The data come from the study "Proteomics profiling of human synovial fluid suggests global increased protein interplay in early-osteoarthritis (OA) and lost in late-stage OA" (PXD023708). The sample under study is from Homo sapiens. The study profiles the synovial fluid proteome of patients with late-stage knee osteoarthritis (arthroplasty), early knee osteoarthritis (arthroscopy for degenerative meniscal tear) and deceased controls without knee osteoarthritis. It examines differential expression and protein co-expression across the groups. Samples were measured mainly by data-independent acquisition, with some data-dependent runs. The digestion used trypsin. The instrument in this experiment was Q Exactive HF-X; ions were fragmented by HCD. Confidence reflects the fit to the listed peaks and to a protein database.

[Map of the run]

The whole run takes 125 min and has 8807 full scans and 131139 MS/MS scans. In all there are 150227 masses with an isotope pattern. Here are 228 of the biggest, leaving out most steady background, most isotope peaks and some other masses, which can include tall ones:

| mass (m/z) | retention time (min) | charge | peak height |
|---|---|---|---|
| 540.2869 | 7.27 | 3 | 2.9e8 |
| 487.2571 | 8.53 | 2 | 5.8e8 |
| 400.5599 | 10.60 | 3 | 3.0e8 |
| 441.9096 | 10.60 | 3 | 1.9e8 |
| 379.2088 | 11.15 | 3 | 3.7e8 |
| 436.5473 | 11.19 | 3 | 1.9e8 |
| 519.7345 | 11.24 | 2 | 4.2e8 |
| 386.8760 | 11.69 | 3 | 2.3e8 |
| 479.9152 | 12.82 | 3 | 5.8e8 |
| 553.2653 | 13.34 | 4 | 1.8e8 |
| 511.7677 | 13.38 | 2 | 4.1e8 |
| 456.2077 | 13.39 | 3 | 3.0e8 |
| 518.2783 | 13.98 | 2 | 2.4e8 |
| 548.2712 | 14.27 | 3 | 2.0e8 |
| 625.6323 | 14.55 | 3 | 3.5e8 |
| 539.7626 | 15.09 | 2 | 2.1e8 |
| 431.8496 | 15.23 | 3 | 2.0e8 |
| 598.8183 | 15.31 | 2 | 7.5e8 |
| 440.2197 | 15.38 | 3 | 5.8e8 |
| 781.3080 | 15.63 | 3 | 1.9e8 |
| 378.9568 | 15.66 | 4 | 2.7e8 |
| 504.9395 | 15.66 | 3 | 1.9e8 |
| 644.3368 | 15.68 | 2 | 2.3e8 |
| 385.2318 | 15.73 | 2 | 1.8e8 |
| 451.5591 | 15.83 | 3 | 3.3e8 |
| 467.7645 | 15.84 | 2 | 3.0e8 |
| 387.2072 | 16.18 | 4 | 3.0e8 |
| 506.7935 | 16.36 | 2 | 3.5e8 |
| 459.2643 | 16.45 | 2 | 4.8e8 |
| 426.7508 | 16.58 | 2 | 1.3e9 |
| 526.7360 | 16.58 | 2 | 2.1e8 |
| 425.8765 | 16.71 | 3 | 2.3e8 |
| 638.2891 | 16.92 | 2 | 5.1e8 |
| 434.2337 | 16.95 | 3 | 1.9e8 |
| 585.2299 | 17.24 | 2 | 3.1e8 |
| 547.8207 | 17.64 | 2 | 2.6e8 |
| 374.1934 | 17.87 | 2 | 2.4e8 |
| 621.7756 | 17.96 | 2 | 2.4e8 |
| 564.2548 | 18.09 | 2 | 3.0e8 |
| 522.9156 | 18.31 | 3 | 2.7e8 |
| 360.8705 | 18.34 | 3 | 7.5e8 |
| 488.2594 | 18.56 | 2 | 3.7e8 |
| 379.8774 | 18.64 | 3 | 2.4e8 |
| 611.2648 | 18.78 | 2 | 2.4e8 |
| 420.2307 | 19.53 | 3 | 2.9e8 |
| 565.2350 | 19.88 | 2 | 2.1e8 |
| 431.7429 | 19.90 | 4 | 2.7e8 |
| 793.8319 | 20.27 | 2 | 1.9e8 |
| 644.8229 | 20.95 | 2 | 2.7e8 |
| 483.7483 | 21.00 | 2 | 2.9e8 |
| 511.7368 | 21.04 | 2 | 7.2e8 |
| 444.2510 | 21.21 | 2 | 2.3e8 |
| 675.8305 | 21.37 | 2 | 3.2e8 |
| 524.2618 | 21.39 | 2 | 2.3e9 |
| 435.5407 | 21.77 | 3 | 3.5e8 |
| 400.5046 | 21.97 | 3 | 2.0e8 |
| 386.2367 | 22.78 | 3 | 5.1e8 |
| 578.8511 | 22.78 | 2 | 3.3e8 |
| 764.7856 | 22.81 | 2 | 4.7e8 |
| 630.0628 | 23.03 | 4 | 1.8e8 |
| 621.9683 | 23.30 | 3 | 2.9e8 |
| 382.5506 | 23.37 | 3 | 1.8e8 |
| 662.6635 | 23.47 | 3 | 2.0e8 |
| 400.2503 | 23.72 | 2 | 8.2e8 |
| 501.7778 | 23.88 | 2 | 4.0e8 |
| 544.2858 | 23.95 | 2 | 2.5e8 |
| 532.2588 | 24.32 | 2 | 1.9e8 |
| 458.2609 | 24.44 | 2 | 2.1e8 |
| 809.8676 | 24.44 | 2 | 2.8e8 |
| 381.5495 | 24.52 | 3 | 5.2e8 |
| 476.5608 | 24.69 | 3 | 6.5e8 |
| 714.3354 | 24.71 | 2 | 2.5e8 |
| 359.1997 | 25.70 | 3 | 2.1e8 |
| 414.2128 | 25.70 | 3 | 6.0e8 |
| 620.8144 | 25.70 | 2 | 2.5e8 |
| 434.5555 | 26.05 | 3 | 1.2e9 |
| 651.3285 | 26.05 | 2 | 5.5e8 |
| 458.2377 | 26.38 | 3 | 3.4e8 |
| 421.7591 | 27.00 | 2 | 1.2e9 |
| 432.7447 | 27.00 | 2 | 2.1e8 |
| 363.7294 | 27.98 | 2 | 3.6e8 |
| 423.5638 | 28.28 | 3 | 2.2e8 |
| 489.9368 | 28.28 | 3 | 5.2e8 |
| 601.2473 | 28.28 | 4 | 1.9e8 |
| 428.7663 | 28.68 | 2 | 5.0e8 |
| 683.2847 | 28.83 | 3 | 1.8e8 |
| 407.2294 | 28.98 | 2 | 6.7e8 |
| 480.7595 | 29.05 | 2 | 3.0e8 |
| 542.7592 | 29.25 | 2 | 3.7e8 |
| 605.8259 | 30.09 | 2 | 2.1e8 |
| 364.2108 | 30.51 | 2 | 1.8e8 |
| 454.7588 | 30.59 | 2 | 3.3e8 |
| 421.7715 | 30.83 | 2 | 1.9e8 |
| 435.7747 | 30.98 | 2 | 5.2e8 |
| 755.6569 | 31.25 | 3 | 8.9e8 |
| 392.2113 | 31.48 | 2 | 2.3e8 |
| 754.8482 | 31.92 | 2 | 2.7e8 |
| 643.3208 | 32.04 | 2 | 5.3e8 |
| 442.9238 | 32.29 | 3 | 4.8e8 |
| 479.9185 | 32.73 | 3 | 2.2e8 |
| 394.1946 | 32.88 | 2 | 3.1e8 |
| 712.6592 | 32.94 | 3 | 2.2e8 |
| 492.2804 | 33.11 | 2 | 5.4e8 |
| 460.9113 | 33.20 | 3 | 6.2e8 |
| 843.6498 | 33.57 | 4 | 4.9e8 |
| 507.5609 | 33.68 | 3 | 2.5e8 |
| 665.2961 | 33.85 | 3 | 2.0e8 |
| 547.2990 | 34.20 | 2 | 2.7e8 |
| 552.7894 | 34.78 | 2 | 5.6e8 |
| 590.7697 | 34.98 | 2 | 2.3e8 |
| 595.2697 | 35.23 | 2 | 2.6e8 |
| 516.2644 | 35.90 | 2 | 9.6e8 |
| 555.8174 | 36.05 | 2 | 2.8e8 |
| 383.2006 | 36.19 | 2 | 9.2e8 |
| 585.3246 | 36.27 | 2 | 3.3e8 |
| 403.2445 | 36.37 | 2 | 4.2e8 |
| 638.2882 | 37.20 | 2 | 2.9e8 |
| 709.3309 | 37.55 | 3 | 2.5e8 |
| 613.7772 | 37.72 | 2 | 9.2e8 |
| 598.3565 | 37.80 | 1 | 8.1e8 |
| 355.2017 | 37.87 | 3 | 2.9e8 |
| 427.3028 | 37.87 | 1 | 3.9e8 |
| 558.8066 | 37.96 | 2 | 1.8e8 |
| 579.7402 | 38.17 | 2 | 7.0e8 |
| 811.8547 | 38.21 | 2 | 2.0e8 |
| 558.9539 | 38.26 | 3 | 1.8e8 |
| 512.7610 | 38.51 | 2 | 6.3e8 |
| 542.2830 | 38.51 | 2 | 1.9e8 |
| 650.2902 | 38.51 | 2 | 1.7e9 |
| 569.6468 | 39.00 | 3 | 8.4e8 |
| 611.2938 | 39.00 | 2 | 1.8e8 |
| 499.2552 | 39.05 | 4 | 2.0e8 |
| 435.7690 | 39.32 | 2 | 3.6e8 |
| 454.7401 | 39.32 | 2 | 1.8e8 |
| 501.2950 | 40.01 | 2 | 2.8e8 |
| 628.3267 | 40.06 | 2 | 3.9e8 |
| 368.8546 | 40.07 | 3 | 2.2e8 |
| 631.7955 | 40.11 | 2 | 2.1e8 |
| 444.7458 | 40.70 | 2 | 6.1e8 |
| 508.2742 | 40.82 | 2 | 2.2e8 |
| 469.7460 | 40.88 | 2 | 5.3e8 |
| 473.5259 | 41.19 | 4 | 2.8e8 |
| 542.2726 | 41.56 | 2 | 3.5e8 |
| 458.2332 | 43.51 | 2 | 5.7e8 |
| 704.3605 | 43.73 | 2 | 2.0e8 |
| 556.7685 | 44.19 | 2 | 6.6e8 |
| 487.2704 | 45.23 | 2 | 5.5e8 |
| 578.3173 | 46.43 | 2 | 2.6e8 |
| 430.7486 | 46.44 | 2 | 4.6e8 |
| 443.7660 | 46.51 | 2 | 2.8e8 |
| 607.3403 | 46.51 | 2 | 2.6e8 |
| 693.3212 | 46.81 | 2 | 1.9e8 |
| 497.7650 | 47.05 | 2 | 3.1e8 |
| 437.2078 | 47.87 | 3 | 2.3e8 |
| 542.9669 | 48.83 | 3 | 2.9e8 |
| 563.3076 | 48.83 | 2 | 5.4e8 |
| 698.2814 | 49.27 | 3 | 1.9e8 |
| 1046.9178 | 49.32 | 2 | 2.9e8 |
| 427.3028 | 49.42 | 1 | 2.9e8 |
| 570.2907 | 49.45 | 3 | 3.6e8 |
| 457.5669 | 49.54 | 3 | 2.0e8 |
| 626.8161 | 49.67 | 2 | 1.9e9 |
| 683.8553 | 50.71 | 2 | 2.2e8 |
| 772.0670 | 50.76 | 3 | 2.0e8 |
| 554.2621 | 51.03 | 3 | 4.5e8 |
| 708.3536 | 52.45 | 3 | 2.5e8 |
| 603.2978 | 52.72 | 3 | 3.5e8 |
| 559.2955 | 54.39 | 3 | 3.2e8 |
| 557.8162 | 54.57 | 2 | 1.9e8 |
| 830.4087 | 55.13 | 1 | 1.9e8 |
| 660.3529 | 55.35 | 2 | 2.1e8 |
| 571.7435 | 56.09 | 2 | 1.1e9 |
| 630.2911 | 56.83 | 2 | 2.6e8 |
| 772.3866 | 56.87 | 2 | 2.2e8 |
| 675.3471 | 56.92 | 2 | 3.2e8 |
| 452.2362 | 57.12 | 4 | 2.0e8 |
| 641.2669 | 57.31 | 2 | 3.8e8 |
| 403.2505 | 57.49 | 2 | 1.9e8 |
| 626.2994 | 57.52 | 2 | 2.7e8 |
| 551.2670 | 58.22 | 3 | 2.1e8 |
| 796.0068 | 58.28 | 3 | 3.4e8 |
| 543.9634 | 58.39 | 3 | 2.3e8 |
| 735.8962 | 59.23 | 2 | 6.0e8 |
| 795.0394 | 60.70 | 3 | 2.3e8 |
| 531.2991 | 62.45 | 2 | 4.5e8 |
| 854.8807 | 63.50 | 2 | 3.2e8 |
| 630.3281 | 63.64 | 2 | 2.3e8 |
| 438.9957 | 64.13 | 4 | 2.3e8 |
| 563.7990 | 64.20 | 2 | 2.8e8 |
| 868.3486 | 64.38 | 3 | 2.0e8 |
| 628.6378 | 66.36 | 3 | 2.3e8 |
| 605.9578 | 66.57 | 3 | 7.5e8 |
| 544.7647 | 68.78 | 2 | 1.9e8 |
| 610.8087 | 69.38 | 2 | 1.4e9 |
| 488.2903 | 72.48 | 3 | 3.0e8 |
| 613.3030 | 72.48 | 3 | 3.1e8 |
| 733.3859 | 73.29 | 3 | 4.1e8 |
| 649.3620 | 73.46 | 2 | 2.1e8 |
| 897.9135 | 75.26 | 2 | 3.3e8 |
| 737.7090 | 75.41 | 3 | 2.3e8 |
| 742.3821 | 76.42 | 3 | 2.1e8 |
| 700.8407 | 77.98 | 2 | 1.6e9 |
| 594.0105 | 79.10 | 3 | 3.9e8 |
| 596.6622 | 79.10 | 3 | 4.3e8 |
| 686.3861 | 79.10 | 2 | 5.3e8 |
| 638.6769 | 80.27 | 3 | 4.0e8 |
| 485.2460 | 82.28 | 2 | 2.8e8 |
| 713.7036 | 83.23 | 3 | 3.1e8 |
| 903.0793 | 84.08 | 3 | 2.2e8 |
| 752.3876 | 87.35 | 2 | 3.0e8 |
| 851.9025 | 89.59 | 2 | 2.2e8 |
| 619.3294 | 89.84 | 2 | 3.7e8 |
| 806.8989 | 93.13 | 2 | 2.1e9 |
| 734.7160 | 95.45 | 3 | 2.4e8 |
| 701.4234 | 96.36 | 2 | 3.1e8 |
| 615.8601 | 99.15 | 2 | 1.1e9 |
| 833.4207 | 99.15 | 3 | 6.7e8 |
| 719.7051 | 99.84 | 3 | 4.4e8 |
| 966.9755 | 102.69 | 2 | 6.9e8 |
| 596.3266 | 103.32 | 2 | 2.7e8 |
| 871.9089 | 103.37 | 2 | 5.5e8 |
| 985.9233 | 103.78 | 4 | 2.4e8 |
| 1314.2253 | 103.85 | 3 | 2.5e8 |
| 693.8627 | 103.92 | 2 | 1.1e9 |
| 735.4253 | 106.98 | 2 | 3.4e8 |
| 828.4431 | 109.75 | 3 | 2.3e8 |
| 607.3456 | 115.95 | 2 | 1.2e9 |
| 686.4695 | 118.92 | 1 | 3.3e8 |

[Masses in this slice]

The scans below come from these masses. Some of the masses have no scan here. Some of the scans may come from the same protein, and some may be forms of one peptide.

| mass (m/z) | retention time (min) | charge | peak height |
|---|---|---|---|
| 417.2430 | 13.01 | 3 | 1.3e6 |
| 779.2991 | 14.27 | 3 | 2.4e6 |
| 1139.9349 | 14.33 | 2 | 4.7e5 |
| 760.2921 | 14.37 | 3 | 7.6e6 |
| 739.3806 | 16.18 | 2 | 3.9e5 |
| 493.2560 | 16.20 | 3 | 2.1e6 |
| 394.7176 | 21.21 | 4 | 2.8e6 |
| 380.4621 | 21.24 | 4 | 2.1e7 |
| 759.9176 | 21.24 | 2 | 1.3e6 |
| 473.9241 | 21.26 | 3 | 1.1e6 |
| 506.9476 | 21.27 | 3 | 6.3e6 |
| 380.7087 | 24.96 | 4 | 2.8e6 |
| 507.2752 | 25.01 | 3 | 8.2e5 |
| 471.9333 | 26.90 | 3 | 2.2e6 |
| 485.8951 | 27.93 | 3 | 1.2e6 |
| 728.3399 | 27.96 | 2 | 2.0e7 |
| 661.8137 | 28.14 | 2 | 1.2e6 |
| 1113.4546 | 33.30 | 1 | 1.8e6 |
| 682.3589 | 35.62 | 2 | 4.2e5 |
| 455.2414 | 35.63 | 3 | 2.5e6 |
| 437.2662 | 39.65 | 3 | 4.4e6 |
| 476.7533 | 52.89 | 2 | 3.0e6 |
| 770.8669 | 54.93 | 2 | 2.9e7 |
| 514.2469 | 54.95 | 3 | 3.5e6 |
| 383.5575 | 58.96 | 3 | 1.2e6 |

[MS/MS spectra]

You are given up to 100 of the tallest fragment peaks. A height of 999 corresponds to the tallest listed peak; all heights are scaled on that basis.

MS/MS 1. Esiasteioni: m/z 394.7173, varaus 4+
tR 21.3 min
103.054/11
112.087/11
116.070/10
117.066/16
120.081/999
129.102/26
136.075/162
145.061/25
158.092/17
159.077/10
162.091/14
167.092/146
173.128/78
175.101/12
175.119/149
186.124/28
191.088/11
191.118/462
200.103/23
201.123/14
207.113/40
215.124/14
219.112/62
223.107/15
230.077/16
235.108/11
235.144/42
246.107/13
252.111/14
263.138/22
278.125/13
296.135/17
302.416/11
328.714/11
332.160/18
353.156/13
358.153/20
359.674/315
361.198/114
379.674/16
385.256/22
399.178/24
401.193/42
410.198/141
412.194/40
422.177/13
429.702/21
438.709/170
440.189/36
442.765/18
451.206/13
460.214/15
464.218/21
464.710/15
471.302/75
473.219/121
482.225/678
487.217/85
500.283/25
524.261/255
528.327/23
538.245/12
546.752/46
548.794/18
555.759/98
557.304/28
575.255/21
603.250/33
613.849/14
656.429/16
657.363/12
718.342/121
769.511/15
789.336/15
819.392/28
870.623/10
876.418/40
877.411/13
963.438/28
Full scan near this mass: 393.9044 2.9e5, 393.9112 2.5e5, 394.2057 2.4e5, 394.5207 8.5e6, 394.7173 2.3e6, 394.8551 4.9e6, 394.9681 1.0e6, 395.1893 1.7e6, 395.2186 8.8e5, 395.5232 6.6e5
Fragment annotation:
175.119,y1+ +R
471.302,y4+ +PAK
656.429,y5+ +K(cam)
328.714,y5++
769.511,y6+ +L
385.256,y6++
442.765,y7++ +D
500.283,y8++ +D
557.304,y9++ +N
613.849,y10++ +L
657.363,y11++ +S
263.138,b2+ +VY
158.092,y1-NH3+
548.794,y9-NH3++
332.160,b3-H2O+
789.336,b7-H2O+
235.144,a2+
112.087,imm R-NH3
136.075,imm Y
Best match: VYSLNDDLK(cam)PAKR
Confidence in the match: 30%
Not ruled out: VYSLNDDLKPAK(cam)R (5%)
The peaks do not settle the modification site.
Source protein: Complement C5 (C5, P01031), if the peptide is right

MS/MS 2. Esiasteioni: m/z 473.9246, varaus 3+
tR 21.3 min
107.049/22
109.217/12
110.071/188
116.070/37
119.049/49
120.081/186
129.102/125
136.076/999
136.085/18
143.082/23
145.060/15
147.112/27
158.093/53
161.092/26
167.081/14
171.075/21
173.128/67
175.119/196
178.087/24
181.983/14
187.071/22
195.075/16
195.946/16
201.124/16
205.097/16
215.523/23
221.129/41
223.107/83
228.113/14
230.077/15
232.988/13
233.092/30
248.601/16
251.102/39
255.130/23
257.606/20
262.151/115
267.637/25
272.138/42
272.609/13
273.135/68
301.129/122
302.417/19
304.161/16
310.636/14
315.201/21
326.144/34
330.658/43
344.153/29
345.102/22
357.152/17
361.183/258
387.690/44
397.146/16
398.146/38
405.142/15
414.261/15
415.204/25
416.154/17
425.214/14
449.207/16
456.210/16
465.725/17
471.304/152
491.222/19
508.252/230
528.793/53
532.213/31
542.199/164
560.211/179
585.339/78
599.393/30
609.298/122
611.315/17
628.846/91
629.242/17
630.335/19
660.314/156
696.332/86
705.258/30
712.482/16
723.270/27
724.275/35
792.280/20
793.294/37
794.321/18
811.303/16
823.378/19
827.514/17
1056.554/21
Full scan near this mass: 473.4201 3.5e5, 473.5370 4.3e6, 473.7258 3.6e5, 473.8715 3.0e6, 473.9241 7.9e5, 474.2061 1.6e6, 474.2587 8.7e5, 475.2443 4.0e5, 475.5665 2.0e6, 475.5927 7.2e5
Fragment annotation:
175.119,y1+ +R
471.304,y4+ +PAK
599.393,y5+ +K
712.482,y6+ +L
827.514,y7+ +D
414.261,y7++
528.793,y9++ +ND
585.339,y10++ +L
628.846,y11++ +S
251.102,b2+ +YS
158.093,y1-NH3+
233.092,b2-H2O+
223.107,a2+
345.102,int(NDD)
136.076,imm Y
Best match: YSLNDDLKPAKR
Confidence in the match: 99%
Source protein: Complement C5 (C5, P01031)

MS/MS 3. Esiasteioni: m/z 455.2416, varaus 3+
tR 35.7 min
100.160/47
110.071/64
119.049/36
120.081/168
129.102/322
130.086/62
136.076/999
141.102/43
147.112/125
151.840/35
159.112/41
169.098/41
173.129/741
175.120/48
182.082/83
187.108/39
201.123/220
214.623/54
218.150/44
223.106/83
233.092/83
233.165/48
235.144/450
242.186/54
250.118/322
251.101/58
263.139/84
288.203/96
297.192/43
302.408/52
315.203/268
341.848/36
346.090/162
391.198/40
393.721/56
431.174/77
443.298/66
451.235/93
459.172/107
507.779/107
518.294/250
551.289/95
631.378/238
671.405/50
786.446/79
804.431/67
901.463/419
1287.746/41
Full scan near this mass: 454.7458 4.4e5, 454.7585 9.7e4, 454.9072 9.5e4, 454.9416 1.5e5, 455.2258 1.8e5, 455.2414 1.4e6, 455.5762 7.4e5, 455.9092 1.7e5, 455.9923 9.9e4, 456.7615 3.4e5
Fragment annotation:
147.112,y1+ +K
218.150,y2+ +A
315.203,y3+ +P
443.298,y4+ +K
671.405,y6+ +DL
393.721,y7++ +D
901.463,y8+ +N(deam)
451.235,y8++
507.779,y9++ +L
551.289,y10++ +S
263.139,b2+ +VY
129.102,y1-H2O+
130.086,y1-NH3+
201.123,y2-NH3+
297.192,y3-H2O+
235.144,a2+
141.102,int(PA-CO)
169.098,int(PA)
223.106,int(YS-CO)
233.092,int(YS-H2O)
242.186,int(LK)
251.101,int(YS)
346.090,int(N(deam)DD)
431.174,int(SLN(deam)D)
459.172,int(LN(deam)DD)
136.076,imm Y
Best match: VYSLN(deam)DDLKPAK
Confidence in the match: 99%
Source protein: Complement C5 (C5, P01031)

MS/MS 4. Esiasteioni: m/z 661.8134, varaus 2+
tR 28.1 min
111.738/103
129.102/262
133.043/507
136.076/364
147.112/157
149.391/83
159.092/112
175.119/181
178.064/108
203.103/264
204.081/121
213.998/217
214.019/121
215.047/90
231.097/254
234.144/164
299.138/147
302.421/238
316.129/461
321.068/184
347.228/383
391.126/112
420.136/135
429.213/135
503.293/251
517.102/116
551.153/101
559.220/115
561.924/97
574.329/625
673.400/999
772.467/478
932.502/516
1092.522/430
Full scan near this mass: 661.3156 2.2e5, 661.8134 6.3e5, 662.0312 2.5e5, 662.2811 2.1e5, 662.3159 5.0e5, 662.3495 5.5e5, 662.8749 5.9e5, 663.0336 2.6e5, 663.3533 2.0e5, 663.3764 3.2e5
Fragment annotation:
175.119,y1+ +R
503.293,y4+ +SQL
574.329,y5+ +A
673.400,y6+ +V
772.467,y7+ +V
932.502,y8+ +C(cam)
1092.522,y9+ +C(cam)
231.097,b2+ +TE
391.126,b3+ +C(cam)
551.153,b4+ +C(cam)
203.103,a2+
321.068,int(C(cam)C(cam))
420.136,int(C(cam)C(cam)V)
133.043,imm C(cam)
Best match: TEC(cam)C(cam)VVASQLR
Confidence in the match: 99%
Source protein: Complement C5 (C5, P01031)

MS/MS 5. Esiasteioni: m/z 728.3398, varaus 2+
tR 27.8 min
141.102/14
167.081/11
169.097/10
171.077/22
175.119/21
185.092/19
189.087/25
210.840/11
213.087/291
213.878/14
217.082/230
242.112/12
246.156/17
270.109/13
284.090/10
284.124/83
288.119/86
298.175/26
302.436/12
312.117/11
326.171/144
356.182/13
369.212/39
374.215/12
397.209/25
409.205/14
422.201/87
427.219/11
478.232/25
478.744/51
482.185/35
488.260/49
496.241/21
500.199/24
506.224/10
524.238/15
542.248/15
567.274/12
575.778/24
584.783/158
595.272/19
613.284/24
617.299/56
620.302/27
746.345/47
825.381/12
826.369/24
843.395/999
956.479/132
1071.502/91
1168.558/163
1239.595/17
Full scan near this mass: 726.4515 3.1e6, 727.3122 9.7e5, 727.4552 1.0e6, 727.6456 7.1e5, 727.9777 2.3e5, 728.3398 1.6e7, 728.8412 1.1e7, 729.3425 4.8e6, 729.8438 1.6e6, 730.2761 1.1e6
Fragment annotation:
175.119,y1+ +R
246.156,y2+ +A
374.215,y3+ +Q
488.260,y4+ +N
617.299,y5+ +E
746.345,y6+ +E
843.395,y7+ +P
422.201,y7++
956.479,y8+ +L
478.744,y8++
1071.502,y9+ +D
1168.558,y10+ +P
584.783,y10++
1239.595,y11+ +A
620.302,y11++
217.082,b2+ +TD
288.119,b3+ +A
500.199,b5+ +PD
613.284,b6+ +L
825.381,y7-H2O+
826.369,y7-NH3+
575.778,y10-H2O++
270.109,b3-H2O+
482.185,b5-H2O+
595.272,b6-H2O+
189.087,a2+
141.102,int(AP-CO)
169.097,int(AP)
185.092,int(PD-CO)
213.087,int(PD)
284.124,int(DAP)
326.171,int(PDL)
397.209,int(APDL)
Best match: TDAPDLPEENQAR
Confidence in the match: 99%
Source protein: Complement C5 (C5, P01031)

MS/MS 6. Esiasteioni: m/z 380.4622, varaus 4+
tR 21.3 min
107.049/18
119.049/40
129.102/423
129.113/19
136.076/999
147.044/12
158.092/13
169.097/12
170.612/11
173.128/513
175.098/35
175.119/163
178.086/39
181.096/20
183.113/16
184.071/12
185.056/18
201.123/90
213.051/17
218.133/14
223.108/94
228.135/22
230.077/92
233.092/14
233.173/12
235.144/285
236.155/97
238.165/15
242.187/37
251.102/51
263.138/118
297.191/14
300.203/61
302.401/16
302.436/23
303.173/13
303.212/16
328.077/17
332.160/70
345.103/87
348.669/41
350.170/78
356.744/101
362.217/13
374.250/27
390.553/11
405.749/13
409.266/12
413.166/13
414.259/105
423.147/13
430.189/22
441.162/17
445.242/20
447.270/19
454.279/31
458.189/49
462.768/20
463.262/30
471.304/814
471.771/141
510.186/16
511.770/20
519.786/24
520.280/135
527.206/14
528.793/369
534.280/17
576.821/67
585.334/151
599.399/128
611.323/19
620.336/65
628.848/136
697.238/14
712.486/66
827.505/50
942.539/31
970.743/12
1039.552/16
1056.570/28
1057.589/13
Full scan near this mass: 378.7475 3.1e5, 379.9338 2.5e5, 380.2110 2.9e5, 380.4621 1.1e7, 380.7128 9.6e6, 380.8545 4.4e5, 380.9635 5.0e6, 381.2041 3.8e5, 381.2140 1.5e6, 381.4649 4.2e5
Relative to scan 2, this peptide measures about 99.07 Da heavier. The two peak together, so the shorter may have broken off the longer in the ion source. The peaks in common include scan 2's y4+, y5+, y6+, y7+, y7++, y9++, y10++ and y11++. Shifted by that mass: scan 2's b2+ to 350.170 (b3+ here).
Fragment annotation:
175.119,y1+ +R
303.212,y2+ +K
374.250,y3+ +A
471.304,y4+ +P
236.155,y4++
599.399,y5+ +K
300.203,y5++
712.486,y6+ +L
356.744,y6++
238.165,y6+++
827.505,y7+ +D
414.259,y7++
942.539,y8+ +D
471.771,y8++
1056.570,y9+ +N
528.793,y9++
585.334,y10++ +L
390.553,y10+++
628.848,y11++ +S
263.138,b2+ +VY
350.170,b3+ +S
463.262,b4+ +L
158.092,y1-NH3+
454.279,y4-NH3+
405.749,y7-NH3++
462.768,y8-H2O++
1039.552,y9-NH3+
519.786,y9-H2O++
520.280,y9-NH3++
576.821,y10-NH3++
620.336,y11-NH3++
332.160,b3-H2O+
445.242,b4-H2O+
235.144,a2+
169.097,int(PA)
173.128,int(SL-CO)
183.113,int(SL-H2O)
201.123,int(SL)
223.108,int(YS-CO)
228.135,int(LN)
230.077,int(ND)
233.092,int(YS-H2O)
242.187,int(LK)
251.102,int(YS)
297.191,int(KPA)
345.103,int(NDD)
430.189,int(SLND)
458.189,int(LNDD)
129.113,imm R
136.076,imm Y
Best match: VYSLNDDLKPAKR
Confidence in the match: 99%
Source protein: Complement C5 (C5, P01031)

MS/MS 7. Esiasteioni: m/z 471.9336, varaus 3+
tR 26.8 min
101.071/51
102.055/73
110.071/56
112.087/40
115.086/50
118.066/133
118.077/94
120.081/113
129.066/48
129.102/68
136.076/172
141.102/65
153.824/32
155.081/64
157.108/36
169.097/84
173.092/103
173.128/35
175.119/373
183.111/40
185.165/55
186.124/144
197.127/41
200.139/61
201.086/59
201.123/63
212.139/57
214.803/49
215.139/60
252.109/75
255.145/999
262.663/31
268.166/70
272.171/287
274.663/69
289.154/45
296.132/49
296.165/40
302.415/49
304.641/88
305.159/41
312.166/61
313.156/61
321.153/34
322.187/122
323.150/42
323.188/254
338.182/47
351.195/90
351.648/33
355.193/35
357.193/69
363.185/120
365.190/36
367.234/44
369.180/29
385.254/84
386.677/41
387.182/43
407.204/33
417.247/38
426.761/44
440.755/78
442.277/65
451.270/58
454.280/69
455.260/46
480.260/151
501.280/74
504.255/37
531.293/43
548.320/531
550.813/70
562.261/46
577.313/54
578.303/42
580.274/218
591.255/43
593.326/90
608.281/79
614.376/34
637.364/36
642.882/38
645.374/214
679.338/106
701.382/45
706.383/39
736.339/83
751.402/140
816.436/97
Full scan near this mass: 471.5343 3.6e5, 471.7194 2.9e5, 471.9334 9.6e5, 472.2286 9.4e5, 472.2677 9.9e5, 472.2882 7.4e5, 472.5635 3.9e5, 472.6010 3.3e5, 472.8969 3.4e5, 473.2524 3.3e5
Fragment annotation:
175.119,y1+ +R
338.182,y2+ +Y
451.270,y3+ +I
548.320,y4+ +P
274.663,y4++
645.374,y5+ +P
323.188,y5++
816.436,y7+ +GN
501.280,y8++ +K(cam)
550.813,y9++ +V
201.086,b2+ +EA
157.108,y1-H2O+
321.153,y2-NH3+
531.293,y4-NH3+
637.364,b6-H2O+
102.055,a1+
173.092,a2+
112.087,imm R-NH3
136.076,imm Y
Best match: EALVK(cam)GNPPIYR
Confidence in the match: 75%
Source protein: Complement C5 (C5, P01031), if the peptide is right

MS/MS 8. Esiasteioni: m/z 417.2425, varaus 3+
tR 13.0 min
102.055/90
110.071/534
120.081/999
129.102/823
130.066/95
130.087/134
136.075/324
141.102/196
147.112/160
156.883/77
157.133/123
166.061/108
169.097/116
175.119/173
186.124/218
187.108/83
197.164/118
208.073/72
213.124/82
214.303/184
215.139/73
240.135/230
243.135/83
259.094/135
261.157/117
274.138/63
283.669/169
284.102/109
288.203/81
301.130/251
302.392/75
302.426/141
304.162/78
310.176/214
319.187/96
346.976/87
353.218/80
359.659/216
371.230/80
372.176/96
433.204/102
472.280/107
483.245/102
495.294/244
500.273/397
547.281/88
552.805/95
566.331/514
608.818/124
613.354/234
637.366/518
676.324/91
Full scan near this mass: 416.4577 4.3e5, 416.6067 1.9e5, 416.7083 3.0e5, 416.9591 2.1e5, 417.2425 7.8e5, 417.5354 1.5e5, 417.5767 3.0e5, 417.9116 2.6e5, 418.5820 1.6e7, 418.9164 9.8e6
Fragment annotation:
147.112,y1+ +K
310.176,y2+ +Y
495.294,y3+ +K(cam)
566.331,y4+ +A
283.669,y4++
637.366,y5+ +A
319.187,y5++
371.230,b3+ +KIE
500.273,b4+ +E
613.354,b5+ +I
129.102,y1-H2O+
130.087,y1-NH3+
552.805,y9-NH3++
353.218,b3-H2O+
483.245,b4-NH3+
472.280,a4+
372.176,int(IEE)
102.055,imm E
136.075,imm Y
Best match: KIEEIAAK(cam)YK
Confidence in the match: 90%
Source protein: Complement C5 (C5, P01031)

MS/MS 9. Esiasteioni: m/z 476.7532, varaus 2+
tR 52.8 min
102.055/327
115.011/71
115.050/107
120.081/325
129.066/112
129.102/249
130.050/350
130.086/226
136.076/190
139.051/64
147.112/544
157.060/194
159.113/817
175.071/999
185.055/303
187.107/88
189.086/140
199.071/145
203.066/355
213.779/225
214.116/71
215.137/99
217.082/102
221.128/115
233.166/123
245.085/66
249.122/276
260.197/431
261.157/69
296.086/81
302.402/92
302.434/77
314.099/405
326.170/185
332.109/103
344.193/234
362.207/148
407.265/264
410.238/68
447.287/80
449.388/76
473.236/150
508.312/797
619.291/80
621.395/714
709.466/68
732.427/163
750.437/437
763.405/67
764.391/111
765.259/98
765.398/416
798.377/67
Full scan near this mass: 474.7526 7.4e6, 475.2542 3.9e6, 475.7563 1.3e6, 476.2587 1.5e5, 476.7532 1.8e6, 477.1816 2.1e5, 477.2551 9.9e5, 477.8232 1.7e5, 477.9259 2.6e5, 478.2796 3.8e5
Fragment annotation:
147.112,y1+ +K
260.197,y2+ +I
407.265,y3+ +F
508.312,y4+ +T
621.395,y5+ +I
750.437,y6+ +E
203.066,b2+ +DS
332.109,b3+ +E
129.102,y1-H2O+
130.086,y1-NH3+
732.427,y6-H2O+
410.238,y7-H2O++
185.055,b2-H2O+
314.099,b3-H2O+
175.071,a2+
189.086,int(SE-CO)
199.071,int(SE-H2O)
215.137,int(IT)
217.082,int(SE)
221.128,int(TF-CO)
249.122,int(TF)
362.207,int(ITF)
102.055,imm E
120.081,imm F
Best match: DSEITFIK
Confidence in the match: 99%
Source protein: Complement C5 (C5, P01031)

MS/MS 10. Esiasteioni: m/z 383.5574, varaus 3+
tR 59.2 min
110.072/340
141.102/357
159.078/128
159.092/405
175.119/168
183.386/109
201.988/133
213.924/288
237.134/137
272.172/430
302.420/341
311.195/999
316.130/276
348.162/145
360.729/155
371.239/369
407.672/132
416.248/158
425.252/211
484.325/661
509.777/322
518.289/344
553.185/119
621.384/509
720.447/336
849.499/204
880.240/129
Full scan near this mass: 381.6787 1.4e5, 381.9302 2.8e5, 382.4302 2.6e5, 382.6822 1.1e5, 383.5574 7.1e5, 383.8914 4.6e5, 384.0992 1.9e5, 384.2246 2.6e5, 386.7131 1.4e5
Fragment annotation:
175.119,y1+ +R
272.172,y2+ +P
371.239,y3+ +V
484.325,y4+ +L
621.384,y5+ +H
311.195,y5++
720.447,y6+ +V
360.729,y6++
849.499,y7+ +E
425.252,y7++
518.289,y8++ +W
416.248,y7-H2O++
509.777,y8-NH3++
237.134,int(VH)
316.130,int(WE)
110.072,imm H
159.092,imm W
Best match: LWEVHLVPR
Confidence in the match: 99%
Source protein: Complement C5 (C5, P01031)

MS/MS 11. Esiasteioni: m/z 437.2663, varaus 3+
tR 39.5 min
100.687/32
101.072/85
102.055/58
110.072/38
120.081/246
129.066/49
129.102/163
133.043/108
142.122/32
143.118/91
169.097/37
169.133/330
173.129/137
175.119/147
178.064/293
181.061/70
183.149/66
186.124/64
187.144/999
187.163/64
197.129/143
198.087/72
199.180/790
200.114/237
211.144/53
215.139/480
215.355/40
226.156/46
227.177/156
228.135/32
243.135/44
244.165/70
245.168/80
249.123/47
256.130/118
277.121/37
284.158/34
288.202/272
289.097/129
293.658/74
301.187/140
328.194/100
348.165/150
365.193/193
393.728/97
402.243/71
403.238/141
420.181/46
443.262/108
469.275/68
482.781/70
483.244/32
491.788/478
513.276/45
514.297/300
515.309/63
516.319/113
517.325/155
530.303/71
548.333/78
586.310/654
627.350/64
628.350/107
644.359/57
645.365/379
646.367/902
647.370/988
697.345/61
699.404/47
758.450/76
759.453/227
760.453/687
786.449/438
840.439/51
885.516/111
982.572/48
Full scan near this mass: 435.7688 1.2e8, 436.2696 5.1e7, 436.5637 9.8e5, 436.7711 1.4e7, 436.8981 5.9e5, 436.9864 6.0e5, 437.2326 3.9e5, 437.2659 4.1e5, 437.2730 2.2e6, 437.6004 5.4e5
Fragment annotation:
175.119,y1+ +R
288.202,y2+ +I
514.297,y4+ +PE
786.449,y6+ +SK(cam)
393.728,y6++
885.516,y7+ +V
443.262,y7++
982.572,y8+ +P
491.788,y8++
328.194,y8+++
548.333,y9++ +L
215.139,b2+ +TL
482.781,y8-H2O++
197.129,b2-H2O+
187.144,a2+
284.158,int(PVS)
469.275,int(PVSK(cam))
102.055,imm E
Best match: TLLPVSK(cam)PEIR
Confidence in the match: 75%
Source protein: Complement C5 (C5, P01031), if the peptide is right

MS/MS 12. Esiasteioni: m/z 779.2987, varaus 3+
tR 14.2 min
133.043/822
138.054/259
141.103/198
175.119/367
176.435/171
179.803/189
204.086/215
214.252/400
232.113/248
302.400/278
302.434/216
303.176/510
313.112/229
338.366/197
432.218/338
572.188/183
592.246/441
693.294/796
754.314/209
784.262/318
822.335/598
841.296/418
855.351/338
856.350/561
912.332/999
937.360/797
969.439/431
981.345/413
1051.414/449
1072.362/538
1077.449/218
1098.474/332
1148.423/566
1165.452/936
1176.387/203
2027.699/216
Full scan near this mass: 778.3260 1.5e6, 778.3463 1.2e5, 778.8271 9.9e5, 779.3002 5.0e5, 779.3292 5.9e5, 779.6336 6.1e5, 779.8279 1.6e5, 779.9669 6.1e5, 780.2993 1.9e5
Fragment annotation:
175.119,y1+ +R
303.176,y2+ +Q
432.218,y3+ +E
592.246,y4+ +C(cam)
693.294,y5+ +T
822.335,y6+ +E
937.360,y7+ +D
1051.414,y8+ +N
1165.452,y9+ +N
784.262,b5+
841.296,b6+ +G
912.332,b7+ +A
1072.362,b8+ +C(cam)
1148.423,y9-NH3+
133.043,imm C(cam)
Best match: (cam)-KC(cam)C(cam)YDGAC(cam)VNNDETC(cam)EQR
Confidence in the match: 40%
Not ruled out: K(cam)C(cam)C(cam)YDGAC(cam)VNNDETC(cam)EQR (30%)
The peaks do not settle the modification site.
Source protein: Complement C5 (C5, P01031), if the peptide is right

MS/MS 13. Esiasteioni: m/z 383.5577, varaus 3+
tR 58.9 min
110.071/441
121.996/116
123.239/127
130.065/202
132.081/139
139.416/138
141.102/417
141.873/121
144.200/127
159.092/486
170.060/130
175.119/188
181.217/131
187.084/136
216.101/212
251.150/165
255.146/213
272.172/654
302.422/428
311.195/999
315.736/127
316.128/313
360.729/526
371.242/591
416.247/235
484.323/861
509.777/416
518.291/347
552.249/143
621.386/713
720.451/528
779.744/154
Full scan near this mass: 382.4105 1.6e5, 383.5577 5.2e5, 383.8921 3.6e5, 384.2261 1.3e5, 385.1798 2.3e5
Same precursor as scan 10 and at about the same time. Shared peaks include scan 10's y2+, y3+, y4+, y5+, y5++, y6+, y6++ and y8++.
Fragment annotation:
175.119,y1+ +R
272.172,y2+ +P
371.242,y3+ +V
484.323,y4+ +L
621.386,y5+ +H
311.195,y5++
720.451,y6+ +V
360.729,y6++
518.291,y8++ +WE
255.146,y2-NH3+
416.247,y7-H2O++
509.777,y8-NH3++
251.150,int(HL)
316.128,int(WE)
110.071,imm H
159.092,imm W
Best match: LWEVHLVPR
Confidence in the match: 99%
Source protein: Complement C5 (C5, P01031)

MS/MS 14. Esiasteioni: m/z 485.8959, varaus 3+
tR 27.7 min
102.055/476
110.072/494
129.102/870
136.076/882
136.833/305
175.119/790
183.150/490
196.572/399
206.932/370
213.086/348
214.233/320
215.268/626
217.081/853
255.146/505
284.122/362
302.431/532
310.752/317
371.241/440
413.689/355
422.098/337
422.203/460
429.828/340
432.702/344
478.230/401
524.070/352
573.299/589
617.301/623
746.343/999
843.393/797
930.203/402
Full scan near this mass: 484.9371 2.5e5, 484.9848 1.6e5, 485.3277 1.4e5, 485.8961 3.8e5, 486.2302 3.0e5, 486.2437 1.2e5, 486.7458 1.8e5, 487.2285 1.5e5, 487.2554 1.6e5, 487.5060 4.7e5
The same neutral mass as scan 5, in a different charge state and at about the same time. Shared peaks include scan 5's b2+, y1+, y5+, y6+, y7+ and y7++.
Fragment annotation:
175.119,y1+ +R
617.301,y5+
746.343,y6+ +E
843.393,y7+ +P
422.203,y7++
217.081,b2+ +TD
413.689,y7-NH3++
284.122,int(DAP)
102.055,imm E
Best match: TDAPDLPEENQAR
Confidence in the match: 90%
Source protein: Complement C5 (C5, P01031)

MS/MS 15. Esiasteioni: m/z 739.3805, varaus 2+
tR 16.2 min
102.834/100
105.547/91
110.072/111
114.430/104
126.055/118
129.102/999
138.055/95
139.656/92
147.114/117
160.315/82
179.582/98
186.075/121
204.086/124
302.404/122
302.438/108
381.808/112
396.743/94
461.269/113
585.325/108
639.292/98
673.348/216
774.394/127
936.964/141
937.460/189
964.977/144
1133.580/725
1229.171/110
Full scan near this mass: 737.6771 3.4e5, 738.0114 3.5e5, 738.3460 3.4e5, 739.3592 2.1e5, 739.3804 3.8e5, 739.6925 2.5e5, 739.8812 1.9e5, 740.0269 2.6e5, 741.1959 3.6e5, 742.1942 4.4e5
Fragment annotation:
147.114,y1+ +K
461.269,y4+ +QSV
673.348,y6+ +PD
774.394,y7+ +T
937.460,y8+ +Y
1133.580,y10+ +PV
129.102,y1-H2O+
Best match: TDKPVYTPDQSVK
Confidence in the match: 99%
Source protein: Complement C5 (C5, P01031)

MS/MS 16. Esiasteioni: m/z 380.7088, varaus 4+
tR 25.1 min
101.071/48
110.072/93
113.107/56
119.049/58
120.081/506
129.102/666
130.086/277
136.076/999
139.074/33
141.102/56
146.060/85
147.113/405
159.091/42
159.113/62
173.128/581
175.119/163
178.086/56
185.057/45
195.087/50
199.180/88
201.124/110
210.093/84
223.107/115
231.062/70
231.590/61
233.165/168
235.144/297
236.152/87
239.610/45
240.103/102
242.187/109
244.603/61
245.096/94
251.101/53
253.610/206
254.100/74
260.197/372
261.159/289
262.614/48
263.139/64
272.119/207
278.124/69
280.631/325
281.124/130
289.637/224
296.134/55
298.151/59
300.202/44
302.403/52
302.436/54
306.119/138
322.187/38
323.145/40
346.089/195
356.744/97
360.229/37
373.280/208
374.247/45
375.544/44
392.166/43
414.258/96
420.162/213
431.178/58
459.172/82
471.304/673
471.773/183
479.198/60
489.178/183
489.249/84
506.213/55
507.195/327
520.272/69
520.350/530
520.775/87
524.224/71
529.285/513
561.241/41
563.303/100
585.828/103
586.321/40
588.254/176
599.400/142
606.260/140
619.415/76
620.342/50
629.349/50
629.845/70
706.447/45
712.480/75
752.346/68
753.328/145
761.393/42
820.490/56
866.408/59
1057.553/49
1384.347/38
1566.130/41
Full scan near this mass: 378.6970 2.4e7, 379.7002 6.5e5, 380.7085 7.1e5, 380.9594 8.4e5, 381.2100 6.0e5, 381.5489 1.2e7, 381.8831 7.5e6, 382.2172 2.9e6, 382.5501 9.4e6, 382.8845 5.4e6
Compared with scan 6, this peptide measures about 0.99 Da heavier. Recurring here: that scan's y4+, y4++, y5+, y5++, y6+, y6++, y7++ and y8++. Moved by the same mass, divided by the ion's charge: that scan's y9+ to 1057.553, y9++ to 529.285, y10++ to 585.828, y11++ to 629.349.
Fragment annotation:
175.119,y1+ +R
374.247,y3+ +AK
471.304,y4+ +P
236.152,y4++
599.400,y5+ +K
300.202,y5++
712.480,y6+ +L
356.744,y6++
414.258,y7++ +D
471.773,y8++ +D
1057.553,y9+ +N(deam)
529.285,y9++
585.828,y10++ +L
629.349,y11++ +S
263.139,b2+ +VY
520.272,y9-H2O++
520.775,y9-NH3++
620.342,y11-H2O++
235.144,a2+
346.089,int(N(deam)DD)
431.178,int(SLN(deam)D)
459.172,int(LN(deam)DD)
136.076,imm Y
Best match: VYSLN(deam)DDLKPAKR
Confidence in the match: 99%
Source protein: Complement C5 (C5, P01031)

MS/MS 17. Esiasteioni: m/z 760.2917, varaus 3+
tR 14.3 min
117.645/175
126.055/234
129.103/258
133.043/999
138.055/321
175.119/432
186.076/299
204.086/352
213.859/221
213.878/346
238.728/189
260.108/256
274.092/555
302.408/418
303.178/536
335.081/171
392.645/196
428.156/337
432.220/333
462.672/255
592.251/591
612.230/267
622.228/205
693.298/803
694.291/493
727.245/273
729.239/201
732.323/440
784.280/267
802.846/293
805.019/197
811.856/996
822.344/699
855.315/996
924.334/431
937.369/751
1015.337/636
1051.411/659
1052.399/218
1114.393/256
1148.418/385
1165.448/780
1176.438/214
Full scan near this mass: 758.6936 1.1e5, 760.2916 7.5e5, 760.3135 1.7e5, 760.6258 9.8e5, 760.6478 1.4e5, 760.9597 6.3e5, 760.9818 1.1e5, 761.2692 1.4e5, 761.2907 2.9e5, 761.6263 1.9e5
Fragment annotation:
175.119,y1+ +R
303.178,y2+ +Q
432.220,y3+ +E
592.251,y4+ +C(cam)
693.298,y5+ +T
822.344,y6+ +E
937.369,y7+ +D
1051.411,y8+ +N
1165.448,y9+ +N
612.230,b4+
727.245,b5+ +D
784.280,b6+ +G
392.645,b6++
855.315,b7+ +A
428.156,b7++
1015.337,b8+ +C(cam)
1114.393,b9+ +V
924.334,b15++
1148.418,y9-NH3+
260.108,int(C(cam)V)
133.043,imm C(cam)
Best match: KC(cam)C(cam)YDGAC(cam)VNNDETC(cam)EQR
Confidence in the match: 99%
Source protein: Complement C5 (C5, P01031)

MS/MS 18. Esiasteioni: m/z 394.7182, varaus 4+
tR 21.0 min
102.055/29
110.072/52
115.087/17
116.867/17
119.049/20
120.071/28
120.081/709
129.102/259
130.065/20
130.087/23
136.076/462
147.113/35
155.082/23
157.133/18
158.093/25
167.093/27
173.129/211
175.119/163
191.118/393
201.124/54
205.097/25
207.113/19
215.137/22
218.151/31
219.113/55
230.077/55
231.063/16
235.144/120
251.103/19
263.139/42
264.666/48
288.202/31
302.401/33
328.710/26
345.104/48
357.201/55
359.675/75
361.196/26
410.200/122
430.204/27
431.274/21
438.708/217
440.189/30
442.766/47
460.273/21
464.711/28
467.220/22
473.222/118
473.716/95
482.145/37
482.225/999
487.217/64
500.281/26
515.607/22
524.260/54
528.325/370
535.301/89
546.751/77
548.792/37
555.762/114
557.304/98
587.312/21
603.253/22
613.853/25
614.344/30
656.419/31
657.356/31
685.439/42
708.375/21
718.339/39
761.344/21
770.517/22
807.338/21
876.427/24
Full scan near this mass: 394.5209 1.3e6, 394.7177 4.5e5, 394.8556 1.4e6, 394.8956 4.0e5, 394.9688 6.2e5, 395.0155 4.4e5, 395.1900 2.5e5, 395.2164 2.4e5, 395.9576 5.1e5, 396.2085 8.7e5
Against scan 6, the neutral mass is about 57.02 Da heavier. Recurring here: that scan's b2+ and y1+. Shifted by that mass, divided by the ion's charge: that scan's y3+ to 431.274, y4+ to 528.325, y4++ to 264.666, y5+ to 656.419, y5++ to 328.710.
Fragment annotation:
175.119,y1+ +R
431.274,y3+ +AK(cam)
528.325,y4+ +P
264.666,y4++
656.419,y5+ +K
328.710,y5++
442.766,y7++ +DL
500.281,y8++ +D
557.304,y9++ +N
613.853,y10++ +L
657.356,y11++ +S
263.139,b2+ +VY
158.093,y1-NH3+
548.792,y9-NH3++
235.144,a2+
345.104,int(NDD)
136.076,imm Y
Best match: VYSLNDDLKPAK(cam)R
Confidence in the match: 75%
Source protein: Complement C5 (C5, P01031), if the peptide is right

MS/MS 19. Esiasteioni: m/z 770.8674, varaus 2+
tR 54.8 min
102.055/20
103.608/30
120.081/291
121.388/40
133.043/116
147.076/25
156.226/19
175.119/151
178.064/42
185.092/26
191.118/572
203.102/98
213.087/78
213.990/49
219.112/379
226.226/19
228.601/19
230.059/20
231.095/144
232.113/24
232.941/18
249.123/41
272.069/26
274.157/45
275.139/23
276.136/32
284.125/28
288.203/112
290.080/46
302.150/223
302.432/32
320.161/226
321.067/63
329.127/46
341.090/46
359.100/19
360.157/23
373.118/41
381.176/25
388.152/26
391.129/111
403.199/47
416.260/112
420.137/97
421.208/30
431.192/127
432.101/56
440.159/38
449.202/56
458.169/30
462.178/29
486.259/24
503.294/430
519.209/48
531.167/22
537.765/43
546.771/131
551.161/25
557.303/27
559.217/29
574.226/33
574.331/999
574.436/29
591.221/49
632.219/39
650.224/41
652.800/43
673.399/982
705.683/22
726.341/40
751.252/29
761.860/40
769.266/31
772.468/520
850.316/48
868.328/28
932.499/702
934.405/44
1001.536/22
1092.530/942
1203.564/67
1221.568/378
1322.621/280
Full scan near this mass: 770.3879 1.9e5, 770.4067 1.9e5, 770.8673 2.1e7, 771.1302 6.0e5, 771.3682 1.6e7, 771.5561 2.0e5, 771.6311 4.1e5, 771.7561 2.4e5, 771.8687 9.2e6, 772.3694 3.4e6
Compared with scan 4, the neutral mass is about 218.11 Da heavier. Shared peaks include that scan's y1+, y4+, y5+, y6+, y7+, y8+ and y9+. Moved by the same mass: scan 4's b2+ to 449.202 (b4+ here), b4+ to 769.266 (b6+ here).
Fragment annotation:
175.119,y1+ +R
288.203,y2+ +L
416.260,y3+ +Q
503.294,y4+ +S
574.331,y5+ +A
673.399,y6+ +V
772.468,y7+ +V
932.499,y8+ +C(cam)
1092.530,y9+ +C(cam)
546.771,y9++
1221.568,y10+ +E
1322.621,y11+ +T
219.112,b2+ +AF
320.161,b3+ +T
449.202,b4+ +E
769.266,b6+ +C(cam)C(cam)
868.328,b7+ +V
557.303,y5-NH3+
537.765,y9-H2O++
1203.564,y10-H2O+
726.341,y12-H2O++
302.150,b3-H2O+
431.192,b4-H2O+
591.221,b5-H2O+
751.252,b6-H2O+
850.316,b7-H2O+
191.118,a2+
421.208,a4+
761.860,precursor-H2O++
249.123,int(FT)
272.069,int(EC(cam)-H2O)
290.080,int(EC(cam))
321.067,int(C(cam)C(cam))
373.118,int(TEC(cam)-H2O)
391.129,int(TEC(cam))
420.137,int(C(cam)C(cam)V)
519.209,int(C(cam)C(cam)VV)
551.161,int(TEC(cam)C(cam))
102.055,imm E
120.081,imm F
133.043,imm C(cam)
Best match: AFTEC(cam)C(cam)VVASQLR
Confidence in the match: 99%
Source protein: Complement C5 (C5, P01031)

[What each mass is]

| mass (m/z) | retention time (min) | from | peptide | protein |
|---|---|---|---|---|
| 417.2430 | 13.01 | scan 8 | KIEEIAAK(cam)YK | C5 |
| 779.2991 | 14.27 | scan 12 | (cam)-KC(cam)C(cam)YDGAC(cam)VNNDETC(cam)EQR (only a guess) | C5, if the peptide is right |
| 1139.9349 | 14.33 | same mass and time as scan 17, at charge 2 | KC(cam)C(cam)YDGAC(cam)VNNDETC(cam)EQR | C5 |
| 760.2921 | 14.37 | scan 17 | KC(cam)C(cam)YDGAC(cam)VNNDETC(cam)EQR | C5 |
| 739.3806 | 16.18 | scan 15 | TDKPVYTPDQSVK | C5 |
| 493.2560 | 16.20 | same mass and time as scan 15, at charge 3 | TDKPVYTPDQSVK | C5 |
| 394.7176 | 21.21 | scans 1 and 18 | VYSLNDDLKPAK(cam)R (uncertain) | C5, if the peptide is right |
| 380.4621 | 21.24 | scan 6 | VYSLNDDLKPAKR | C5 |
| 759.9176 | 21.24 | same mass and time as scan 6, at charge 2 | VYSLNDDLKPAKR | C5 |
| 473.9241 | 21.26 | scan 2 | YSLNDDLKPAKR | C5 |
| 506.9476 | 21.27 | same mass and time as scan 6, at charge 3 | VYSLNDDLKPAKR | C5 |
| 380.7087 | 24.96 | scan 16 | VYSLN(deam)DDLKPAKR | C5 |
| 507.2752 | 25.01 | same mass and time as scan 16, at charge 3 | VYSLN(deam)DDLKPAKR | C5 |
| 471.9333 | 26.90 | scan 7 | EALVK(cam)GNPPIYR (uncertain) | C5, if the peptide is right |
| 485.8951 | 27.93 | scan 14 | TDAPDLPEENQAR | C5 |
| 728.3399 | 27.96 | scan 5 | TDAPDLPEENQAR | C5 |
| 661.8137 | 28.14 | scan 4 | TEC(cam)C(cam)VVASQLR | C5 |
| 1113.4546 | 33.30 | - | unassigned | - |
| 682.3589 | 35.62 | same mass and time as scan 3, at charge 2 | VYSLN(deam)DDLKPAK | C5 |
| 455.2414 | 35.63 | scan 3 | VYSLN(deam)DDLKPAK | C5 |
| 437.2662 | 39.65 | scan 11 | TLLPVSK(cam)PEIR (uncertain) | C5, if the peptide is right |
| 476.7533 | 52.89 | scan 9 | DSEITFIK | C5 |
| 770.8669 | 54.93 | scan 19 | AFTEC(cam)C(cam)VVASQLR | C5 |
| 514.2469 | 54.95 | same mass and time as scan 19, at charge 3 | AFTEC(cam)C(cam)VVASQLR | C5 |
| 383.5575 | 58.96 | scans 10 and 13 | LWEVHLVPR | C5 |

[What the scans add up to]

- Scans 2, 3, 4, 5, 6, 8, 9, 10, 13, 14, 15, 16, 17 and 19: 11 peptides of Complement C5 (C5, P01031). These scans cover residues 130-142, 145-157, 437-449, 682-691, 697-714, 727-739, 774-782 and 1595-1602 of its 1676 residues. Scans 1, 7, 11, 12 and 18 may belong here too.